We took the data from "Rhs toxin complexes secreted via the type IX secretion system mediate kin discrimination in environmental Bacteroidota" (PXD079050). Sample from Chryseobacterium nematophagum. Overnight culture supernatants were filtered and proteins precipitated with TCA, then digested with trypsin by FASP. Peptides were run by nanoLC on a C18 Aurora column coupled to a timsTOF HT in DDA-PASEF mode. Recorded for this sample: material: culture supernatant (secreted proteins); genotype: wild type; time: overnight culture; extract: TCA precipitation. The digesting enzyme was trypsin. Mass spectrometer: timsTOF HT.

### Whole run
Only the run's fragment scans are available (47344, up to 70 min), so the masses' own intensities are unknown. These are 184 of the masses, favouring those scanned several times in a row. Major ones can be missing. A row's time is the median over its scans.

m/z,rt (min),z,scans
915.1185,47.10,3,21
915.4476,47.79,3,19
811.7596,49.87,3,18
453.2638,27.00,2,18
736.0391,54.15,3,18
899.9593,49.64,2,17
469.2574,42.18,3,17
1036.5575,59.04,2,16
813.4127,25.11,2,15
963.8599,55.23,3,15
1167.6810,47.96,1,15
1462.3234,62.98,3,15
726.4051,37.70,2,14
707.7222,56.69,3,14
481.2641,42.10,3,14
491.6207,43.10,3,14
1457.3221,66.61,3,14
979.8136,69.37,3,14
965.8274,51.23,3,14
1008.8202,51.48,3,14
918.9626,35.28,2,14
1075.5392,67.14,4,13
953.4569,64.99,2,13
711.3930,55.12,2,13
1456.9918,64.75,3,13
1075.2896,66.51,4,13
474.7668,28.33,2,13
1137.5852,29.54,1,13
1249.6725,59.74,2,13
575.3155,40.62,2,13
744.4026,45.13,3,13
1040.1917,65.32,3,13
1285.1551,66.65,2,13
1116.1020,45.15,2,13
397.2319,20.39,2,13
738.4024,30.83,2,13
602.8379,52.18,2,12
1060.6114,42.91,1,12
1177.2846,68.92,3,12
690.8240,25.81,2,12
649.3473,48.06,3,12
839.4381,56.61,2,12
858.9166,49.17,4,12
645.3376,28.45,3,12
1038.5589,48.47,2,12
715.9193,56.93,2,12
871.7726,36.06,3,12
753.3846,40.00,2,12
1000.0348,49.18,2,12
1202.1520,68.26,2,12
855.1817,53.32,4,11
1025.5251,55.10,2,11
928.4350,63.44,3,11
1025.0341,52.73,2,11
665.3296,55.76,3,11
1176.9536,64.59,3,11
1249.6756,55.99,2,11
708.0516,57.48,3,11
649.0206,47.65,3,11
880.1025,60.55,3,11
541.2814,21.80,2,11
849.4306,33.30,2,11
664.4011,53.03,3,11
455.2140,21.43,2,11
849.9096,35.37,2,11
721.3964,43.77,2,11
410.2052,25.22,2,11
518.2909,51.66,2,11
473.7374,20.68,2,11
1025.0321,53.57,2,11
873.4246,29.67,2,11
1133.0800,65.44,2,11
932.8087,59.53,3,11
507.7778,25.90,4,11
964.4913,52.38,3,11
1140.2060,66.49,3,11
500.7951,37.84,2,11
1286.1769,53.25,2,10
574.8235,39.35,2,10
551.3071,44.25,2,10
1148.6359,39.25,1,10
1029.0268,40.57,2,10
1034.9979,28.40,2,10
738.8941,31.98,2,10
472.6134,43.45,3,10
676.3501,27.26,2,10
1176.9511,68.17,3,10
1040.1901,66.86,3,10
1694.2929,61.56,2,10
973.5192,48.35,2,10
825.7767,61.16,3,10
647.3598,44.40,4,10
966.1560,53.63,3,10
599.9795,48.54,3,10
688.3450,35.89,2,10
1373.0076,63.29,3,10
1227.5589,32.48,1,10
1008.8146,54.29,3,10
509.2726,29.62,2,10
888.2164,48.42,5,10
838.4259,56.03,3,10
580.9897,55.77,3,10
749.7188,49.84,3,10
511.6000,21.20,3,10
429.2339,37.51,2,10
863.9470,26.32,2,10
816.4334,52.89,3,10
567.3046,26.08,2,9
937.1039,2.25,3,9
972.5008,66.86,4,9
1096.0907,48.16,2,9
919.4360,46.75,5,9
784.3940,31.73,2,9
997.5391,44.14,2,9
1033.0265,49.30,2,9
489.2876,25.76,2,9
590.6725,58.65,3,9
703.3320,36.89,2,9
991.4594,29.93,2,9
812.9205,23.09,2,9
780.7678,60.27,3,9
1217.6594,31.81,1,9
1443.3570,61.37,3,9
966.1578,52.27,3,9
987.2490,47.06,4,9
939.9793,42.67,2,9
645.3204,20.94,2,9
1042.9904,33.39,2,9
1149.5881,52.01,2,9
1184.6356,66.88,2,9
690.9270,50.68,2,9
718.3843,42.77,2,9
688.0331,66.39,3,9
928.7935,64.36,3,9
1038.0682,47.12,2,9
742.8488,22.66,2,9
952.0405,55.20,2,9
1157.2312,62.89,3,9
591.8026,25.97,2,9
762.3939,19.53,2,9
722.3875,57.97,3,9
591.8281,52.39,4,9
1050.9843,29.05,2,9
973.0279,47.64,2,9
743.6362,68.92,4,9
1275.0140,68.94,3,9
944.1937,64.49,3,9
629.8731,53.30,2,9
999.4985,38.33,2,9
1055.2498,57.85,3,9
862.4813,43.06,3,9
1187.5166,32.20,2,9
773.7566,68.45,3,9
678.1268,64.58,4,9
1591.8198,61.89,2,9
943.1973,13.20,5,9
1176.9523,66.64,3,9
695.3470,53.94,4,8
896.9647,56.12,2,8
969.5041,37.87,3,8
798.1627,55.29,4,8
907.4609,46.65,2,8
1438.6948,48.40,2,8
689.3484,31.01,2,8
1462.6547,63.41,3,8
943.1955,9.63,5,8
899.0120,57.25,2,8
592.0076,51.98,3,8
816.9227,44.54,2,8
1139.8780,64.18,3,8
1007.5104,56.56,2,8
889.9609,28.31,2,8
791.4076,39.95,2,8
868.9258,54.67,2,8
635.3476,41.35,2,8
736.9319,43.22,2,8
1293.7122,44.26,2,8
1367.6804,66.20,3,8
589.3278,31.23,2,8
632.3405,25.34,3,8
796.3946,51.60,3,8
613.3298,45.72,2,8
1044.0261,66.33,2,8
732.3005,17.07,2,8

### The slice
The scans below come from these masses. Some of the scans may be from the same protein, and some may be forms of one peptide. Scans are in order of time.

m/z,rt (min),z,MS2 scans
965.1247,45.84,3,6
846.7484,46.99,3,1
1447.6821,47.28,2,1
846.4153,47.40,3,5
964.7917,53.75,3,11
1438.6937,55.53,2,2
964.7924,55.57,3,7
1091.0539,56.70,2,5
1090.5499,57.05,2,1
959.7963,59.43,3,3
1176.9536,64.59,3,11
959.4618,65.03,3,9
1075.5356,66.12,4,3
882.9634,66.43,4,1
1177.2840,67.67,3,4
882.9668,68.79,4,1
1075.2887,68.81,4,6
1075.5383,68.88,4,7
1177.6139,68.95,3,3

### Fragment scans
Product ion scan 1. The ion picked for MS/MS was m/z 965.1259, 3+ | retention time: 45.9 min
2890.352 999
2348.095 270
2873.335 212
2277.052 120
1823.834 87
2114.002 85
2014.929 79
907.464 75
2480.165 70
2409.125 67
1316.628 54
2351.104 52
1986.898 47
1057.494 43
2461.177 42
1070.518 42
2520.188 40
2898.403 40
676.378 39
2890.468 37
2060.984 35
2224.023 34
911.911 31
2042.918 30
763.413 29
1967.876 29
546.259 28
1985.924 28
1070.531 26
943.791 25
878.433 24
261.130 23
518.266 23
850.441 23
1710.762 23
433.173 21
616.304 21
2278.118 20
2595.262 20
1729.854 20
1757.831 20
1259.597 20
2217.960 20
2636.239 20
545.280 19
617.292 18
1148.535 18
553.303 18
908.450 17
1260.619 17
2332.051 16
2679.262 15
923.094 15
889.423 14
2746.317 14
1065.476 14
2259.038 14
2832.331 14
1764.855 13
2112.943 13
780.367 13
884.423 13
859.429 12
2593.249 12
Candidates: {"M(ox)LN(deam)GLAYVSYHTNDNLYGSSPYGALR": "90%"}
From: Uncharacterized protein (D1632_05035, A0A3M7LFH3)
Peak identities:
mz,ion
676.378,y6
763.413,y7
850.441,y8
907.464,y9
1070.531,y10
1764.855,y16
2014.929,y18
2114.002,y19
1057.494,y19(2+)
2277.052,y20
2348.095,y21
2461.177,y22
1259.597,y23(2+)
2746.317,y25
261.130,b2
433.173,b4
546.259,b5
617.292,b6
780.367,b7
1710.762,b15
1823.834,b16
1986.898,b17
2217.960,b20
2259.038,y20-H2O
2112.943,b19-H2O
518.266,a5
943.791,precursor-CH4SO(3+)

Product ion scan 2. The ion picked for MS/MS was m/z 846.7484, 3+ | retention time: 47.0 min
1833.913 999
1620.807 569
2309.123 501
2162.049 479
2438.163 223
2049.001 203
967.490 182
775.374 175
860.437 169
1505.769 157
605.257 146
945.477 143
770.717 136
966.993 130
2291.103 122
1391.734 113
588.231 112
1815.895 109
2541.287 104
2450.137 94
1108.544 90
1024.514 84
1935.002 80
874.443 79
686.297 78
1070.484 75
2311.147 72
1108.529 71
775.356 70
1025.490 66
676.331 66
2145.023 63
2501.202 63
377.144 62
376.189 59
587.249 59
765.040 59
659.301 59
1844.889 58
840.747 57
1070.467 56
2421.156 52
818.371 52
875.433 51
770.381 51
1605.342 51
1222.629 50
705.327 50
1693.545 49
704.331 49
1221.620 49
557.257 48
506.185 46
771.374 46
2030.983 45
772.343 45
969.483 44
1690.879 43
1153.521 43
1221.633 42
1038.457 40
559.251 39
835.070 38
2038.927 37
Candidates: {"VEFNDVNVDNGILYAVGGDKN(deam)GAR via the M+1 peak": "90%"}
From: Uncharacterized protein (D1632_05035, A0A3M7LFH3)
Peak identities:
mz,ion
775.374,y8
874.443,y9
945.477,y10
1108.544,y11
1221.620,y12
1391.734,y14
1505.769,y15
1620.807,y16
860.437,y17(2+)
1833.913,y18
966.993,y19(2+)
1024.514,y20(2+)
2162.049,y21
2309.123,y22
770.381,y22(3+)
2438.163,y23
376.189,b3
605.257,b5
704.331,b6
818.371,b7
1815.895,y18-H2O
2030.983,y20-NH3
2145.023,y21-NH3
2291.103,y22-H2O
2421.156,y23-NH3
587.249,b5-H2O
588.231,b5-NH3
676.331,a6
840.747,precursor-NH3(3+)
377.144,internal FND
770.717,y22(3+) iso1
967.490,y19(2+) iso1
1222.629,y12 iso1

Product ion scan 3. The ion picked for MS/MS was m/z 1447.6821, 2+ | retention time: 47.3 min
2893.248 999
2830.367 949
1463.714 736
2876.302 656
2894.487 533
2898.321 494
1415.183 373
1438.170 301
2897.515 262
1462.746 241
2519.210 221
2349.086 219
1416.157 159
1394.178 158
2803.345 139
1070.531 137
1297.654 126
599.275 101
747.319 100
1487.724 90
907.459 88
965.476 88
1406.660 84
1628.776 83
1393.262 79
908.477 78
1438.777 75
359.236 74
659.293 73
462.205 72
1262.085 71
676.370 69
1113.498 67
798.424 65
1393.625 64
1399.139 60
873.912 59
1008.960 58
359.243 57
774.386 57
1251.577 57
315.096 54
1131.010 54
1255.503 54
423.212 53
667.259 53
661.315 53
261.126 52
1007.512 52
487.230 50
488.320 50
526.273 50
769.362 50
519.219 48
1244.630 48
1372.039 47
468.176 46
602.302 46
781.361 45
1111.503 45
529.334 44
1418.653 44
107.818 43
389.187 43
Candidates: {"M(ox)LNGLAYVSYHTN(deam)DNLYGSSPYGALR via the M+1 peak": "80%", "M(ox)LN(deam)GLAYVSYHTN(deam)DNLYGSSPYGALR": "5%"}
The 1 Da shift has two readings: isotope or deamidation.
From: Uncharacterized protein (D1632_05035, A0A3M7LFH3)
Peak identities (best match):
mz,ion
359.243,y3
676.370,y6
907.459,y9
1070.531,y10
1297.654,y12
1628.776,y15
2349.086,y21
2519.210,y23
261.126,b2
965.476,b9
1131.010,y20-NH3(2+)
1251.577,y23-NH3(2+)
599.275,b6-NH3
1111.503,b10-NH3
1415.183,precursor-CH4SO(2+)
1438.170,precursor-H2O(2+)

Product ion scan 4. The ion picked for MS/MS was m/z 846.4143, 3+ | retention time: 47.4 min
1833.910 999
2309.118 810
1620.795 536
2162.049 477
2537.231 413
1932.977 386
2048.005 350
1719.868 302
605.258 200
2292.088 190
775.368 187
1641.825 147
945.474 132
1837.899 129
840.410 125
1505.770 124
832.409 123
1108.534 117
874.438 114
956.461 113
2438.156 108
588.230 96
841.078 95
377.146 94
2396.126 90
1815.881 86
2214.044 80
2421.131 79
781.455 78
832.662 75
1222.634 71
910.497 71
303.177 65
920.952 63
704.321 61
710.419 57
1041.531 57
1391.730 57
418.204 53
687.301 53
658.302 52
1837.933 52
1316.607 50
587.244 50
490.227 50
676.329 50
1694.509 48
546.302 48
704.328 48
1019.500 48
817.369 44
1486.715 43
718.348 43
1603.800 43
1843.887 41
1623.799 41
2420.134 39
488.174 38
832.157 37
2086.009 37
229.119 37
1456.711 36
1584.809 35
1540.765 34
Candidates: {"VEFNDVNVDNGILYAVGGDKN(deam)GAR": "99%"}
From: Uncharacterized protein (D1632_05035, A0A3M7LFH3)
Peak identities:
mz,ion
303.177,y3
418.204,y4
546.302,y5
718.348,y7
775.368,y8
874.438,y9
945.474,y10
1108.534,y11
1391.730,y14
1505.770,y15
1620.795,y16
1719.868,y17
1833.910,y18
1932.977,y19
2048.005,y20
2162.049,y21
2309.118,y22
2438.156,y23
229.119,b2
490.227,b4
605.258,b5
704.328,b6
1316.607,b12
2292.088,b22
2420.134,y23-H2O
2421.131,y23-NH3
587.244,b5-H2O
588.230,b5-NH3
687.301,b6-NH3
676.329,a6
840.410,precursor-H2O(3+)
2537.231,precursor
377.146,internal FND

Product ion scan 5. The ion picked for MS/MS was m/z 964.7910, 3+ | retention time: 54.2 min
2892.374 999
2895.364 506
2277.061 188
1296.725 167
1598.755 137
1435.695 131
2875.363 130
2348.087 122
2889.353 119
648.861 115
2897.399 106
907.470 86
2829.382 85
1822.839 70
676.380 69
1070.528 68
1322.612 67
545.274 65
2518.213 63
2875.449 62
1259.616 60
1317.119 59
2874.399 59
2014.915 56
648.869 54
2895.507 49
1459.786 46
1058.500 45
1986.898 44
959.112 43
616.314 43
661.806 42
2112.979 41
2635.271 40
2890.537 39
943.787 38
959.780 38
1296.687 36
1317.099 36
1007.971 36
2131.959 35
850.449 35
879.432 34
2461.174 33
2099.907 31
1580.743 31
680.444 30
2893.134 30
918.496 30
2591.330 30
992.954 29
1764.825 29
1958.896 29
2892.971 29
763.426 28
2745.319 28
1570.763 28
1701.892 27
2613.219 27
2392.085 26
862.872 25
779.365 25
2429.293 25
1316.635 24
Relative to scan 1, this peptide measures about 1.00 Da lighter. Recurring here: that scan's y9, y10, y16, y18, y20, y21, y22 and y23(2+). Shifted by that mass: scan 1's b7 to 779.365, b16 to 1822.839, y25 to 2745.319.
Candidates: {"M(ox)LNGLAYVSYHTNDNLYGSSPYGALR": "99%"}
From: Uncharacterized protein (D1632_05035, A0A3M7LFH3)
Peak identities:
mz,ion
676.380,y6
850.449,y8
907.470,y9
1070.528,y10
1764.825,y16
2014.915,y18
1007.971,y18(2+)
2277.061,y20
2348.087,y21
2461.174,y22
2518.213,y23
1259.616,y23(2+)
1316.635,y24(2+)
2745.319,y25
545.274,b5
616.314,b6
779.365,b7
1822.839,b16
959.112,precursor-NH3(3+)
2892.374,precursor

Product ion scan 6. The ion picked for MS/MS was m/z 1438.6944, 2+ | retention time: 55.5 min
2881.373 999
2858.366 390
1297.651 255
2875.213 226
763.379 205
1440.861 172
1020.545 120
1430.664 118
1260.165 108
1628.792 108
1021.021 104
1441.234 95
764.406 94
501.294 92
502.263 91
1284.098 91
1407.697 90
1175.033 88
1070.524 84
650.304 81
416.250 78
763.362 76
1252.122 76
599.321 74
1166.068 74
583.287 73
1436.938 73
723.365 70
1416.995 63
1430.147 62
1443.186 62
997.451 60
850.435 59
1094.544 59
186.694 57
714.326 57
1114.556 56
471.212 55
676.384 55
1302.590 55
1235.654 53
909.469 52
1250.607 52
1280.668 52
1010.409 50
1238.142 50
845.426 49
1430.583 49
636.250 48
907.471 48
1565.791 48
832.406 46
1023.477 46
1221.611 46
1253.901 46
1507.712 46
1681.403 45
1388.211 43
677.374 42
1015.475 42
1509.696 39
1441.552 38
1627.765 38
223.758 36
Compared with scan 5, this peptide measures about 15.98 Da lighter. The peaks in common include scan 5's y8 and y10. Moved by the same mass: that scan's b7 to 763.379.
Candidates: {"MLNGLAYVSYHTNDNLYGSSPYGALR": "90%"}
From: Uncharacterized protein (D1632_05035, A0A3M7LFH3)
Peak identities:
mz,ion
850.435,y8
1070.524,y10
1297.651,y12
1627.765,y15
763.379,b7
1509.696,y14-NH3
1250.607,y23-H2O(2+)
583.287,b6-NH3
845.426,b8-NH3

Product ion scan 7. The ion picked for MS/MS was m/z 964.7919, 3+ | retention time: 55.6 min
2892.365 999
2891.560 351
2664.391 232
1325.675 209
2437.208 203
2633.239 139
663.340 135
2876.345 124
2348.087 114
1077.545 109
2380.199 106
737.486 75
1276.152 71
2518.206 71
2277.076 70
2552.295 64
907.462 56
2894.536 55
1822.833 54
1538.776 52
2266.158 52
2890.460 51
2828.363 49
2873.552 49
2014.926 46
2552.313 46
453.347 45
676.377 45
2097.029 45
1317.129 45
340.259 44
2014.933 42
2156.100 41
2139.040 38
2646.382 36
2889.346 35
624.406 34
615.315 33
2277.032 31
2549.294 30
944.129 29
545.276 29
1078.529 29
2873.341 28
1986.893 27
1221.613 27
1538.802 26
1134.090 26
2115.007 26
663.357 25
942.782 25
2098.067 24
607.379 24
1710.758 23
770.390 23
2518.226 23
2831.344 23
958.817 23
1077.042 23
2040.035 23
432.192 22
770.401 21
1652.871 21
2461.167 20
Same precursor as scan 5. Shared peaks include scan 5's b16, y6, y9, y18, y20, y21, y22 and y23.
Candidates: {"M(ox)LNGLAYVSYHTNDNLYGSSPYGALR": "90%"}
From: Uncharacterized protein (D1632_05035, A0A3M7LFH3)
Peak identities:
mz,ion
676.377,y6
907.462,y9
2014.926,y18
2277.076,y20
2348.087,y21
2461.167,y22
2518.206,y23
432.192,b4
545.276,b5
1822.833,b16
2892.365,precursor

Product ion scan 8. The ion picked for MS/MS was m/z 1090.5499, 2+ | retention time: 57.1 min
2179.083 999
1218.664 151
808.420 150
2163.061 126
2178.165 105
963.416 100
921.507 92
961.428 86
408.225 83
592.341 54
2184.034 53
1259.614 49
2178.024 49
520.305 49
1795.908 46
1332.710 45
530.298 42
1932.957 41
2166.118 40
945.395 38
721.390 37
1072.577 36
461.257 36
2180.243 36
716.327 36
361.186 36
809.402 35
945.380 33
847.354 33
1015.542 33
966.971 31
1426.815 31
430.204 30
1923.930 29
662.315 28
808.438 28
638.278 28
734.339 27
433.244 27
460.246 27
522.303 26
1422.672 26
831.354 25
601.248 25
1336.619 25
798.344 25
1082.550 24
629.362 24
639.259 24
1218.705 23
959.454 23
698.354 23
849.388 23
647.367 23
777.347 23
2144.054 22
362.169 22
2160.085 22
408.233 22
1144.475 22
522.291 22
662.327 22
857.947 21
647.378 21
Candidates: {"VFNVSDN(deam)ANPSLISEAIFNK": "90%", "VFN(deam)VSDNANPSLISEAIFNK": "5%"}
Positional isomers that this scan does not fully resolve.
From: Uncharacterized protein (D1632_05035, A0A3M7LFH3)
Peak identities (best match):
mz,ion
408.225,y3
592.341,y5
721.390,y6
808.420,y7
921.507,y8
1218.664,y11
1332.710,y12
361.186,b3
662.315,b6
777.347,b7
1259.614,b12
831.354,b8-NH3
945.395,b9-NH3

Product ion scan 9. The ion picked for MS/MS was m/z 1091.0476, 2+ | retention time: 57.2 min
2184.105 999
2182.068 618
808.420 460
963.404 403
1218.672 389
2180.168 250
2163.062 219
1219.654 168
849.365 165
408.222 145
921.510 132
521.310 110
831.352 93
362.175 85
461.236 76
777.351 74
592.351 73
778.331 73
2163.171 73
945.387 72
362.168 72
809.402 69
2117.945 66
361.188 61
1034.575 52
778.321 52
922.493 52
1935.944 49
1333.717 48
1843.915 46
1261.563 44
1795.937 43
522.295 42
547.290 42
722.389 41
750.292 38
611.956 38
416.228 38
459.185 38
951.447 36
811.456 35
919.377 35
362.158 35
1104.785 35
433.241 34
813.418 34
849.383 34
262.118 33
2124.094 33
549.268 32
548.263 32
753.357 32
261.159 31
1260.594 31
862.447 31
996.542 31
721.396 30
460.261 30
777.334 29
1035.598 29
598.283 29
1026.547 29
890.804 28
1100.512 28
Candidates: {"VFN(deam)VSDNAN(deam)PSLISEAIFNK": "40%", "VFN(deam)VSDN(deam)ANPSLISEAIFNK": "35%", "VFNVSDN(deam)AN(deam)PSLISEAIFNK": "20%"}
Positional isomers that this scan does not fully resolve.
From: Uncharacterized protein (D1632_05035, A0A3M7LFH3)
Peak identities (best match):
mz,ion
261.159,y2
408.222,y3
521.310,y4
592.351,y5
721.396,y6
808.420,y7
921.510,y8
1034.575,y9
1218.672,y11
1333.717,y12
362.168,b3
461.236,b4
548.263,b5
777.334,b7
963.404,b9
1260.594,b12
831.352,b8-NH3
945.387,b9-H2O
433.241,a4

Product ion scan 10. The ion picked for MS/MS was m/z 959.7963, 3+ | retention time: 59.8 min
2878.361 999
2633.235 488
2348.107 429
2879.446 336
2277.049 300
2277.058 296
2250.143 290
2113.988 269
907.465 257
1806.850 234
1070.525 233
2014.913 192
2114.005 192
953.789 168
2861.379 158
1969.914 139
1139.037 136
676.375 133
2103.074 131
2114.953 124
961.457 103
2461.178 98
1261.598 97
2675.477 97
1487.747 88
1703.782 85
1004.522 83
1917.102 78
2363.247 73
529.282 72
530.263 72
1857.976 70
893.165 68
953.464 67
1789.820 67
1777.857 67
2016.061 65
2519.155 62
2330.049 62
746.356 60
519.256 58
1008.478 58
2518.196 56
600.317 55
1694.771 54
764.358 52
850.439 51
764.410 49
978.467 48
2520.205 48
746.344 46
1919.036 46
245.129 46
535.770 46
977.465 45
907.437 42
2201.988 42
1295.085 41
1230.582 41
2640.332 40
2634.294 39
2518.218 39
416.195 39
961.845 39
Candidates: {"MLNGLAYVSYHTNDNLYGSSPYGALR via the M+1 peak": "90%"}
From: Uncharacterized protein (D1632_05035, A0A3M7LFH3)
Peak identities:
mz,ion
676.375,y6
850.439,y8
907.465,y9
1070.525,y10
535.770,y10(2+)
2014.913,y18
2277.058,y20
1139.037,y20(2+)
2348.107,y21
2461.178,y22
2518.196,y23
245.129,b2
416.195,b4
529.282,b5
600.317,b6
1806.850,b16
1969.914,b17
2113.988,b19
1295.085,b24(2+)
2330.049,y21-H2O
746.356,b7-NH3
1789.820,b16-NH3
953.464,precursor-H2O(3+)
953.789,precursor-NH3(3+)

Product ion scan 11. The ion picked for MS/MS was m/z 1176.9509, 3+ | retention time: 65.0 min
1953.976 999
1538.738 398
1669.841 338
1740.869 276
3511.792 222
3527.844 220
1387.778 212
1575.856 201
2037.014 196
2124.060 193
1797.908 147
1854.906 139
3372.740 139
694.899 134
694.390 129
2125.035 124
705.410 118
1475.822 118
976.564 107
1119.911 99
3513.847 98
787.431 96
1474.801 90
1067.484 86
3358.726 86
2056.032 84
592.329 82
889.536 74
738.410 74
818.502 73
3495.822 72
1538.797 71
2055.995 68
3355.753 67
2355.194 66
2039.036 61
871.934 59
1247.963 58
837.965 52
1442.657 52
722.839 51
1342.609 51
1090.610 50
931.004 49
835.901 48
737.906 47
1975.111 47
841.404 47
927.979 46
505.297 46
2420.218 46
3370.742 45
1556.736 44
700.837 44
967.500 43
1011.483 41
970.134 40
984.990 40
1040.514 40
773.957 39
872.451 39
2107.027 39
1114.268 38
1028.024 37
Candidates: {"GVPPC(cam)NNSQLQFTLLANVTSPTVNSAILSATSVK": "99%"}
From: Uncharacterized protein (D1632_05035, A0A3M7LFH3)
Peak identities:
mz,ion
505.297,y5
592.329,y6
705.410,y7
818.502,y8
889.536,y9
976.564,y10
1090.610,y11
1387.778,y14
694.390,y14(2+)
1474.801,y15
737.906,y15(2+)
1575.856,y16
837.965,y17(2+)
3372.740,y32
1067.484,b10
1342.609,b12
1556.736,b14
1669.841,b15
1740.869,b16
1854.906,b17
1953.976,b18
3355.753,y32-NH3
1538.738,b14-H2O
2037.014,b19-H2O
2124.060,b20-H2O
2125.035,b20-NH3
738.410,y15(2+) iso1

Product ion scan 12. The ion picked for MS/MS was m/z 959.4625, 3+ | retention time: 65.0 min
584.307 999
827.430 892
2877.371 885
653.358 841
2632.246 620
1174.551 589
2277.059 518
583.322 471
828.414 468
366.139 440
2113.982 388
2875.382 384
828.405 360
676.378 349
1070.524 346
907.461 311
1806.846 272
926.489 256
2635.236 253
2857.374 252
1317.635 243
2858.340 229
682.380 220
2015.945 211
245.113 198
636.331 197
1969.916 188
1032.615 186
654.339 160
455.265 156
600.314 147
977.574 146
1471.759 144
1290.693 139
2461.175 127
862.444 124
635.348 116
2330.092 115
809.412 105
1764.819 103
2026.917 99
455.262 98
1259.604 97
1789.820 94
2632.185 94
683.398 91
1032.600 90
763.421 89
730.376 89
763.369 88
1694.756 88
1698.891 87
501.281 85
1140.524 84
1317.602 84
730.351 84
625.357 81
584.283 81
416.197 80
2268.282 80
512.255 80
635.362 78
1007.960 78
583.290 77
Compared with scan 5, the neutral mass is about 15.99 Da lighter. The peaks in common include that scan's y6, y9, y10, y16, y18(2+), y20, y22 and y23(2+). Shifted by that mass: that scan's b6 to 600.314, b7 to 763.369, b16 to 1806.846.
Candidates: {"MLNGLAYVSYHTNDNLYGSSPYGALR": "99%"}
From: Uncharacterized protein (D1632_05035, A0A3M7LFH3)
Peak identities:
mz,ion
676.378,y6
763.421,y7
907.461,y9
1070.524,y10
1764.819,y16
1007.960,y18(2+)
2277.059,y20
1174.551,y21(2+)
2461.175,y22
1259.604,y23(2+)
2632.246,y24
416.197,b4
600.314,b6
763.369,b7
862.444,b8
1806.846,b16
1969.916,b17
2026.917,b18
2113.982,b19
2330.092,y21-H2O
512.255,b5-NH3
583.290,b6-NH3
1789.820,b16-NH3
1140.524,b21-H2O(2+)

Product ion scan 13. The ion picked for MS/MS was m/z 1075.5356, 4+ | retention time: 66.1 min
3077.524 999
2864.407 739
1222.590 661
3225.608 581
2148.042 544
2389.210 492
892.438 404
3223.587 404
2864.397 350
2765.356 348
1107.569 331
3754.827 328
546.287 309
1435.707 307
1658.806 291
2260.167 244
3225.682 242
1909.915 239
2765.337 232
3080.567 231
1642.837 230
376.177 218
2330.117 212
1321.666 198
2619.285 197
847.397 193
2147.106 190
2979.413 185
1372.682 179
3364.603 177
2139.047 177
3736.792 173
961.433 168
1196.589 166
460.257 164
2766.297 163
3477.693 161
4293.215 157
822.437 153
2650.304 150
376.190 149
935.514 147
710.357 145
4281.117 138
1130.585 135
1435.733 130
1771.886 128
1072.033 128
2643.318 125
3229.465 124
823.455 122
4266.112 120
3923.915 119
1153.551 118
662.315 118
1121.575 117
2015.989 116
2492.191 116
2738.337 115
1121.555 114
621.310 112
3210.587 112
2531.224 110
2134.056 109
Candidates: {"VFNVSDNANPSLISEAIFNKVEFNDVNVDN(deam)GILYAVGGDK": "85%"}
From: Uncharacterized protein (D1632_05035, A0A3M7LFH3)
Peak identities:
mz,ion
546.287,y6
822.437,y8
935.514,y9
1107.569,y11
1222.590,y12
1321.666,y13
1435.707,y14
2139.047,y20
460.257,b4
662.315,b6
847.397,b8
961.433,b9
1658.806,b16
1771.886,b17
2260.167,b21
1130.585,b21(2+)
2389.210,b22
2650.304,b24
2765.337,b25
2864.407,b26
3077.524,b28
3364.603,b31
3477.693,b32
3923.915,b36
3223.587,y30-H2O
2015.989,b19-NH3
1072.033,b20-H2O(2+)
1121.575,b21-H2O(2+)
3736.792,b34-NH3
376.190,internal VEF

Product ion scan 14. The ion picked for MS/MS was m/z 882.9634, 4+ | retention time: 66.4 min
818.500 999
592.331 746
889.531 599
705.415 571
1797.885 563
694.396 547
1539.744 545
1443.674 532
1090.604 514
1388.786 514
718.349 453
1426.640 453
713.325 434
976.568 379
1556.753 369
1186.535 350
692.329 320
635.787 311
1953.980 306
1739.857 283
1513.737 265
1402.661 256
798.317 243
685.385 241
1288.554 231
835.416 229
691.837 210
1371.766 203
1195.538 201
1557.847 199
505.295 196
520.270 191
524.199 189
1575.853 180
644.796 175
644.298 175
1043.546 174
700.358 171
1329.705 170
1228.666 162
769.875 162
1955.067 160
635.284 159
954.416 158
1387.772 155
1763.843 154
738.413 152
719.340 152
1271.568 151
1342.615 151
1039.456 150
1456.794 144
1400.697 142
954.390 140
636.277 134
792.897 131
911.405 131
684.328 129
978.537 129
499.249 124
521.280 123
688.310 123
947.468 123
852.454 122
The same neutral mass as scan 11, in a different charge state. Recurring here: that scan's y7, y8, y9, y10, y11, y14, y14(2+) and y16.
Candidates: {"GVPPC(cam)NNSQLQFTLLANVTSPTVNSAILSATSVK": "90%"}
From: Uncharacterized protein (D1632_05035, A0A3M7LFH3)
Peak identities:
mz,ion
505.295,y5
592.331,y6
705.415,y7
818.500,y8
889.531,y9
976.568,y10
1090.604,y11
1387.772,y14
694.396,y14(2+)
1575.853,y16
954.416,b9
1195.538,b11
1342.615,b12
1443.674,b13
1556.753,b14
1953.980,b18
685.385,y14-H2O(2+)
1456.794,y15-H2O
1557.847,y16-H2O
1955.067,y20-H2O
978.537,y20-NH3(2+)
1426.640,b13-NH3
1539.744,b14-NH3
499.249,internal PTVNS

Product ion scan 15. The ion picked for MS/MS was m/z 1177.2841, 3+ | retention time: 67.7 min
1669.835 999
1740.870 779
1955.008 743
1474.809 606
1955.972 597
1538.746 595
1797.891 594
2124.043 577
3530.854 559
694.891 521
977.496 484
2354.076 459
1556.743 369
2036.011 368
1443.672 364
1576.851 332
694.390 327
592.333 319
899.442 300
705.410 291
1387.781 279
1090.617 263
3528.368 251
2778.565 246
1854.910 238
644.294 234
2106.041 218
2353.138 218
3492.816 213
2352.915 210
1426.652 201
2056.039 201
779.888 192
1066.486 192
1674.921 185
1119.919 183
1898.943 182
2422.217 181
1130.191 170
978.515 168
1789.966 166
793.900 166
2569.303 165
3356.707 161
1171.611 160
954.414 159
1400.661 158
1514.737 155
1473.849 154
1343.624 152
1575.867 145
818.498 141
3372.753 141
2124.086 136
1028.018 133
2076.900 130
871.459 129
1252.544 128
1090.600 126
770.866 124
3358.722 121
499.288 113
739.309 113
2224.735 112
Candidates: {"GVPPC(cam)NNSQLQFTLLANVTSPTVNSAILSATSVK via the M+1 peak": "90%"}
From: Uncharacterized protein (D1632_05035, A0A3M7LFH3)
Peak identities:
mz,ion
592.333,y6
705.410,y7
818.498,y8
1090.617,y11
1387.781,y14
694.390,y14(2+)
1474.809,y15
1575.867,y16
1674.921,y17
3372.753,y32
739.309,b7
954.414,b9
1443.672,b13
1556.743,b14
1669.835,b15
1740.870,b16
1854.910,b17
1426.652,b13-NH3
1538.746,b14-H2O
2124.043,b20-H2O
2422.217,b23-NH3
694.891,y14(2+) iso1

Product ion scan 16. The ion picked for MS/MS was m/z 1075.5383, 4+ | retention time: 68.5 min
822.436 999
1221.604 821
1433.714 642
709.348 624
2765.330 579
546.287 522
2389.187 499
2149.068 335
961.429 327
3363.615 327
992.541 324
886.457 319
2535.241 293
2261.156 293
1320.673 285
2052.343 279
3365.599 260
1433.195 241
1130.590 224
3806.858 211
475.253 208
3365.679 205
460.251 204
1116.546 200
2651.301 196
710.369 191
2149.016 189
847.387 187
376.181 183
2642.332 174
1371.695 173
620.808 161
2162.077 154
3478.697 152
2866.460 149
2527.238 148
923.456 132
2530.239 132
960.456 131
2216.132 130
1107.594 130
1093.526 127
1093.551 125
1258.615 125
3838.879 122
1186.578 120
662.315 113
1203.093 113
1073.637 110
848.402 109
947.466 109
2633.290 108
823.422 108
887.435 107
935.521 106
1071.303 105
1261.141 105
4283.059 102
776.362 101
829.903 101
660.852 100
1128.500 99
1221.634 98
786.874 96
Candidates: {"VFNVSDNANPSLISEAIFNKVEFNDVNVDNGILYAVGGDK via the M+1 peak": "65%", "VFNVSDNANPSLISEAIFNKVEFN(deam)DVNVDNGILYAVGGDK": "10%", "VFNVSDNANPSLISEAIFNKVEFNDVN(deam)VDNGILYAVGGDK": "5%", "VFNVSDNANPSLISEAIFN(deam)KVEFNDVNVDNGILYAVGGDK": "5%"}
From: Uncharacterized protein (D1632_05035, A0A3M7LFH3)
Peak identities (best match):
mz,ion
376.181,y4
475.253,y5
546.287,y6
709.348,y7
822.436,y8
935.521,y9
992.541,y10
1221.604,y12
1320.673,y13
660.852,y13(2+)
2527.238,y23
947.466,y26(3+)
3838.879,y36
460.251,b4
662.315,b6
776.362,b7
847.387,b8
961.429,b9
1258.615,b12
1371.695,b13
1130.590,b21(2+)
2389.187,b22
2765.330,b25
3363.615,b31
1128.500,b11-NH3
1186.578,b22-NH3(2+)
2633.290,b24-NH3
3806.858,b35-NH3

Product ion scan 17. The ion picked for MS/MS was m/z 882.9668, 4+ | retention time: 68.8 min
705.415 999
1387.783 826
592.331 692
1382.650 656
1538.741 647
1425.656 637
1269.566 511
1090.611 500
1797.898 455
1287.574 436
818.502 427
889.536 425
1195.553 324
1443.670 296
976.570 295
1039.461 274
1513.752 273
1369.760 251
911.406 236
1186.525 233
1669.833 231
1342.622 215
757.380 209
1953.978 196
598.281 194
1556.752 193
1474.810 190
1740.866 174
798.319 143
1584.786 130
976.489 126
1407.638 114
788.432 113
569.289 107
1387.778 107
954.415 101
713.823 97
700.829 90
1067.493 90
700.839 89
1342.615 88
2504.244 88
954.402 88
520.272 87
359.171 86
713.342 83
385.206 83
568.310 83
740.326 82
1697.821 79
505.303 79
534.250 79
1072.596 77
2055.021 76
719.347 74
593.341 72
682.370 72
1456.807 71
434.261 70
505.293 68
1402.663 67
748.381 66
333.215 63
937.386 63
The same neutral mass as scan 11, at another charge, but 4 min later. The peaks in common include scan 11's y6, y7, y8, y9, y10, y11, y14 and y15.
Candidates: {"GVPPC(cam)NNSQLQFTLLANVTSPTVNSAILSATSVK": "99%"}
From: Uncharacterized protein (D1632_05035, A0A3M7LFH3)
Peak identities:
mz,ion
333.215,y3
434.261,y4
505.303,y5
592.331,y6
705.415,y7
818.502,y8
889.536,y9
976.570,y10
1090.611,y11
1387.778,y14
1474.810,y15
788.432,y16(2+)
954.415,b9
1067.493,b10
1195.553,b11
1342.622,b12
1443.670,b13
1556.752,b14
1669.833,b15
1740.866,b16
1953.978,b18
2055.021,b19
1072.596,y11-H2O
1369.760,y14-H2O
1456.807,y15-H2O
937.386,b9-NH3
1425.656,b13-H2O
1538.741,b14-H2O
385.206,internal VTSP

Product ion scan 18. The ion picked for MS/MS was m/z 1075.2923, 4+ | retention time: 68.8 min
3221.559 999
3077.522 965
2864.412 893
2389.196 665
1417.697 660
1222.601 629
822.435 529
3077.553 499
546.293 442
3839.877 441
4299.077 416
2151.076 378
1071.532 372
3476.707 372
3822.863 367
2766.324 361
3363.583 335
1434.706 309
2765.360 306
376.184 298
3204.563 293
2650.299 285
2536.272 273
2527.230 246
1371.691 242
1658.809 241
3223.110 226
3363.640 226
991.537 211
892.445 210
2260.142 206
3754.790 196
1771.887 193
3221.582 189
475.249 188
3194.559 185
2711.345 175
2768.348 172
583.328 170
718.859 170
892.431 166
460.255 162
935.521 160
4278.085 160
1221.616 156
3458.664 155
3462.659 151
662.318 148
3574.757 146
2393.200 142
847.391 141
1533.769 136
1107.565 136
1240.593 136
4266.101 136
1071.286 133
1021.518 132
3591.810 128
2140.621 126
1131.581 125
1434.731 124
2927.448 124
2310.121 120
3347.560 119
Relative to scan 13, this peptide measures about 0.97 Da lighter. Recurring here: scan 13's b22, b24, b25, b26, b28, y6, y8 and y9. Moved by the same mass: that scan's b31 to 3363.640, b32 to 3476.707, y12 to 1221.616, y14 to 1434.731.
Candidates: {"VFNVSDNANPSLISEAIFNKVEFNDVNVDNGILYAVGGDK": "90%"}
From: Uncharacterized protein (D1632_05035, A0A3M7LFH3)
Peak identities:
mz,ion
376.184,y4
475.249,y5
546.293,y6
822.435,y8
935.521,y9
1221.616,y12
1434.731,y14
1533.769,y15
2527.230,y23
2711.345,y25
2927.448,y27
460.255,b4
662.318,b6
847.391,b8
1371.691,b13
1658.809,b16
1771.887,b17
2260.142,b21
2389.196,b22
2536.272,b23
2650.299,b24
2765.360,b25
2864.412,b26
3077.522,b28
3363.640,b31
3476.707,b32
1417.697,y14-NH3
1240.593,b12-H2O
3458.664,b32-H2O

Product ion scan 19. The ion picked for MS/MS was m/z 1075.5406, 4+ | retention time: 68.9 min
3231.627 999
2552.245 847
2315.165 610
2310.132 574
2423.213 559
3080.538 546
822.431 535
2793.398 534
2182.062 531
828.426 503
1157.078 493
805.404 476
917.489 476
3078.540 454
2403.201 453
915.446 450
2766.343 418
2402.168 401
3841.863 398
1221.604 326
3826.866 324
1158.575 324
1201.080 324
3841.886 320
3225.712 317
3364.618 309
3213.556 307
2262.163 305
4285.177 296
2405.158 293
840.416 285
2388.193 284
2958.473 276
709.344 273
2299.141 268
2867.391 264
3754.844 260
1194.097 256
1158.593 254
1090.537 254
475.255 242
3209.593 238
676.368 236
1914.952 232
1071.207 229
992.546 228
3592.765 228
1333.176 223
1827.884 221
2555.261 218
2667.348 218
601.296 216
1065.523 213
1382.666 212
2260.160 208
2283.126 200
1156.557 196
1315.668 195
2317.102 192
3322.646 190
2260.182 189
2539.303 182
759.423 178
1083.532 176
Candidates: {"VFNVSDNANPSLISEAIFNKVEFNDVNVDNGILYAVGGDK via the M+1 peak": "25%", "VFNVSDNAN(deam)PSLISEAIFNKVEFNDVNVDNGILYAVGGDK": "5%", "VFN(deam)VSDNANPSLISEAIFNKVEFNDVNVDNGILYAVGGDK": "5%"}
From: Uncharacterized protein (D1632_05035, A0A3M7LFH3), if the peptide is right
Peak identities (best match):
mz,ion
475.255,y5
709.344,y7
822.431,y8
992.546,y10
1221.604,y12
2260.160,b21
805.404,y8-NH3

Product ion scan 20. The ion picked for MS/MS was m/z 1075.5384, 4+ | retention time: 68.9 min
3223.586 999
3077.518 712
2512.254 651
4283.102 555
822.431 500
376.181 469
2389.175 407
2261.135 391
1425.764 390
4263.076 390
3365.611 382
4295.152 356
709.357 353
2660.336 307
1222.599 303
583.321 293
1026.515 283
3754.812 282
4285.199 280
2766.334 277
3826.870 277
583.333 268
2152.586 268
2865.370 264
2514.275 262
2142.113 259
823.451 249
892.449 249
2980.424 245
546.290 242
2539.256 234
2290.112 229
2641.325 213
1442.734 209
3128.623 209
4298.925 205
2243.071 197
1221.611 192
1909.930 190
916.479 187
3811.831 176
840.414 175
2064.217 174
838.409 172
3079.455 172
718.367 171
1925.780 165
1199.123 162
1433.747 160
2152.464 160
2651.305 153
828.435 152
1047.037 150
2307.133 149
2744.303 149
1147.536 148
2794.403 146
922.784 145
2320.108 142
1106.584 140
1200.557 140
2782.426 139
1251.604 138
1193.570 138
Candidates: {"VFNVSDNANPSLISEAIFNKVEFNDVNVDNGILYAVGGDK via the M+1 peak": "15%", "VFNVSDNAN(deam)PSLISEAIFNKVEFNDVNVDNGILYAVGGDK": "10%", "VFNVSDNANPSLISEAIFN(deam)KVEFNDVNVDNGILYAVGGDK": "10%", "VFN(deam)VSDNANPSLISEAIFNKVEFNDVNVDNGILYAVGGDK": "10%"}
From: Uncharacterized protein (D1632_05035, A0A3M7LFH3), if the peptide is right
Peak identities (best match):
mz,ion
376.181,y4
546.290,y6
709.357,y7
822.431,y8
1106.584,y11
1221.611,y12
1909.930,y18
2389.175,b22
3077.518,b28
3223.586,y30-NH3

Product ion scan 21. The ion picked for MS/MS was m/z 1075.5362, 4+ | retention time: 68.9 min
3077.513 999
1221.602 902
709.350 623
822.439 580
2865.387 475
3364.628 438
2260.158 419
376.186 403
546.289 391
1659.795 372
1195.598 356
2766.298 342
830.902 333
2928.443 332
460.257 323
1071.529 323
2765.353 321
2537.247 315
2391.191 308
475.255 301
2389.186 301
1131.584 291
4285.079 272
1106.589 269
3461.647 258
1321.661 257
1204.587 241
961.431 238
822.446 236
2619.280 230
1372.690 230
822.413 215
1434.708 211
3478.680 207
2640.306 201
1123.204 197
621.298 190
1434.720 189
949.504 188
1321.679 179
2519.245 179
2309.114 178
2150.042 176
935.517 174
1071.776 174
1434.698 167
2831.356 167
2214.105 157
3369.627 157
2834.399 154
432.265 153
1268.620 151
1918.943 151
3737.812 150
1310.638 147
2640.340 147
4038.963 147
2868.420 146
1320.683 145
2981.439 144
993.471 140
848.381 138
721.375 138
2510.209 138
Same precursor as scan 13, but 3 min later. A modification may sit on another residue here, which would move the fragments between the two sites. The peaks in common include scan 13's b4, b31, y6, y8 and y9.
Candidates: {"VFNVSDN(deam)ANPSLISEAIFNKVEFNDVNVDNGILYAVGGDK": "65%"}
From: Uncharacterized protein (D1632_05035, A0A3M7LFH3), if the peptide is right
Peak identities:
mz,ion
376.186,y4
475.255,y5
546.289,y6
709.350,y7
822.439,y8
935.517,y9
1106.589,y11
1221.602,y12
1320.683,y13
1434.720,y14
2640.340,y24
460.257,b4
848.381,b8
1372.690,b13
1659.795,b16
1195.598,b22(2+)
2537.247,b23
2766.298,b25
2865.387,b26
3364.628,b31
1204.587,y12-NH3
2510.209,y23-NH3
2519.245,b23-H2O
432.265,a4
1321.679,y13 iso1

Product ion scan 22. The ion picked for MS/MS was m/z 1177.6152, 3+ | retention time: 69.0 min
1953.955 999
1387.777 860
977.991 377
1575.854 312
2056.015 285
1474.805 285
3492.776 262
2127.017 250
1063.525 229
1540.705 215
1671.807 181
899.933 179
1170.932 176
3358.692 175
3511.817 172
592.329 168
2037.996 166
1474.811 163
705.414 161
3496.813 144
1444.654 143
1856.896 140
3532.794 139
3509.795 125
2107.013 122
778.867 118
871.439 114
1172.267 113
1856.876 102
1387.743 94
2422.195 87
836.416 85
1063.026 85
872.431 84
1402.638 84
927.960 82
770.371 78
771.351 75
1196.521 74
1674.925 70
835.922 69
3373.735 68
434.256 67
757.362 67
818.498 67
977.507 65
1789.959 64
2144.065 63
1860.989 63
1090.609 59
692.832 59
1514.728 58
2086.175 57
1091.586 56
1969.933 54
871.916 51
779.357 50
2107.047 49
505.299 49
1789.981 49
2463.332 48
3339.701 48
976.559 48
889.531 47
Candidates: {"GVPPC(cam)NNSQ(deam)LQFTLLAN(deam)VTSPTVNSAILSATSVK": "30%", "GVPPC(cam)NN(deam)SQLQFTLLAN(deam)VTSPTVNSAILSATSVK": "20%", "GVPPC(cam)N(deam)NSQLQFTLLAN(deam)VTSPTVNSAILSATSVK": "20%", "GVPPC(cam)NNSQ(deam)LQFTLLANVTSPTVNSAILSATSVK via the M+1 peak": "10%"}
From: Uncharacterized protein (D1632_05035, A0A3M7LFH3)
Peak identities (best match):
mz,ion
434.256,y4
505.299,y5
592.329,y6
705.414,y7
818.498,y8
889.531,y9
976.559,y10
1090.609,y11
1387.777,y14
1474.811,y15
1575.854,y16
1674.925,y17
1789.959,y18
1860.989,y19
2463.332,y24
1196.521,b11
1444.654,b13
1856.876,b17
1387.743,y27-H2O(2+)
1540.705,b14-NH3
2127.017,b20-NH3

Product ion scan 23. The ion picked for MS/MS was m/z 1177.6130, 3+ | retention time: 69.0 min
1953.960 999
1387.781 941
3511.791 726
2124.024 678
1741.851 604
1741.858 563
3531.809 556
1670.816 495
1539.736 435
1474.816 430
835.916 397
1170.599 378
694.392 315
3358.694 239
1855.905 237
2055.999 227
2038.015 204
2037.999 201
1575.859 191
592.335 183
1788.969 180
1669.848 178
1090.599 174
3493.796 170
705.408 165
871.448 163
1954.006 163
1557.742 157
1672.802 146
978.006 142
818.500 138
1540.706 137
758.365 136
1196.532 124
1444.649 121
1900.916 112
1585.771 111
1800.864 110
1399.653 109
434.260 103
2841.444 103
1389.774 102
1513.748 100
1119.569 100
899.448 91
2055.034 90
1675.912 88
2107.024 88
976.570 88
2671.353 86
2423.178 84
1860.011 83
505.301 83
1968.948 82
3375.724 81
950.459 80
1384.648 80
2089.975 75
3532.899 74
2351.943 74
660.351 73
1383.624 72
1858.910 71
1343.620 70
Candidates: {"GVPPC(cam)NNSQLQ(deam)FTLLANVTSPTVNSAILSATSVK via the M+1 peak": "90%"}
From: Uncharacterized protein (D1632_05035, A0A3M7LFH3)
Peak identities:
mz,ion
434.260,y4
505.301,y5
592.335,y6
705.408,y7
818.500,y8
976.570,y10
1090.599,y11
1387.781,y14
694.392,y14(2+)
1474.816,y15
1575.859,y16
1788.969,y18
1860.011,y19
1196.532,b11
1343.620,b12
1444.649,b13
1557.742,b14
1670.816,b15
1741.858,b16
1855.905,b17
2055.999,b19
1539.736,b14-H2O
1540.706,b14-NH3
2037.999,b19-H2O
2423.178,b23-NH3

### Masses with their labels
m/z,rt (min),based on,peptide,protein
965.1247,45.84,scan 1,M(ox)LN(deam)GLAYVSYHTNDNLYGSSPYGALR,Uncharacterized protein (A0A3M7LFH3)
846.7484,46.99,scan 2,VEFNDVNVDNGILYAVGGDKN(deam)GAR via the M+1 peak,Uncharacterized protein (A0A3M7LFH3)
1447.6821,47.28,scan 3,M(ox)LNGLAYVSYHTN(deam)DNLYGSSPYGALR via the M+1 peak (uncertain),Uncharacterized protein (A0A3M7LFH3)
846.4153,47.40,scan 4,VEFNDVNVDNGILYAVGGDKN(deam)GAR,Uncharacterized protein (A0A3M7LFH3)
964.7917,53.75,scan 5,M(ox)LNGLAYVSYHTNDNLYGSSPYGALR,Uncharacterized protein (A0A3M7LFH3)
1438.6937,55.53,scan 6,MLNGLAYVSYHTNDNLYGSSPYGALR,Uncharacterized protein (A0A3M7LFH3)
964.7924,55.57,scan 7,M(ox)LNGLAYVSYHTNDNLYGSSPYGALR,Uncharacterized protein (A0A3M7LFH3)
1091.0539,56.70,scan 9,VFN(deam)VSDNAN(deam)PSLISEAIFNK (site uncertain),Uncharacterized protein (A0A3M7LFH3)
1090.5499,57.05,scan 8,VFNVSDN(deam)ANPSLISEAIFNK (site uncertain),Uncharacterized protein (A0A3M7LFH3)
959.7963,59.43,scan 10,MLNGLAYVSYHTNDNLYGSSPYGALR via the M+1 peak,Uncharacterized protein (A0A3M7LFH3)
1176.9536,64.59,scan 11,GVPPC(cam)NNSQLQFTLLANVTSPTVNSAILSATSVK,Uncharacterized protein (A0A3M7LFH3)
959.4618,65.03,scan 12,MLNGLAYVSYHTNDNLYGSSPYGALR,Uncharacterized protein (A0A3M7LFH3)
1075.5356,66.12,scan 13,VFNVSDNANPSLISEAIFNKVEFNDVNVDN(deam)GILYAVGGDK,Uncharacterized protein (A0A3M7LFH3)
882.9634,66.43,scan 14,GVPPC(cam)NNSQLQFTLLANVTSPTVNSAILSATSVK,Uncharacterized protein (A0A3M7LFH3)
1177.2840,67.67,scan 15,GVPPC(cam)NNSQLQFTLLANVTSPTVNSAILSATSVK via the M+1 peak,Uncharacterized protein (A0A3M7LFH3)
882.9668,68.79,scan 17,GVPPC(cam)NNSQLQFTLLANVTSPTVNSAILSATSVK,Uncharacterized protein (A0A3M7LFH3)
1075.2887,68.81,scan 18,VFNVSDNANPSLISEAIFNKVEFNDVNVDNGILYAVGGDK,Uncharacterized protein (A0A3M7LFH3)
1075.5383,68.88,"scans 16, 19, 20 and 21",VFNVSDN(deam)ANPSLISEAIFNKVEFNDVNVDNGILYAVGGDK (uncertain),"Uncharacterized protein (A0A3M7LFH3), if the peptide is right"
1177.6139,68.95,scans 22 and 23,GVPPC(cam)NNSQLQ(deam)FTLLANVTSPTVNSAILSATSVK via the M+1 peak,Uncharacterized protein (A0A3M7LFH3)

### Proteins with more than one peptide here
- Scans 1, 2, 3, 4, 5, 6, 7, 8, 9, 10, 11, 12, 13, 14, 15, 16, 17, 18, 22 and 23: 5 peptides of Uncharacterized protein (D1632_05035, A0A3M7LFH3). These scans cover residues 394-497 of its 733 residues. Scans 19, 20 and 21 may belong here too.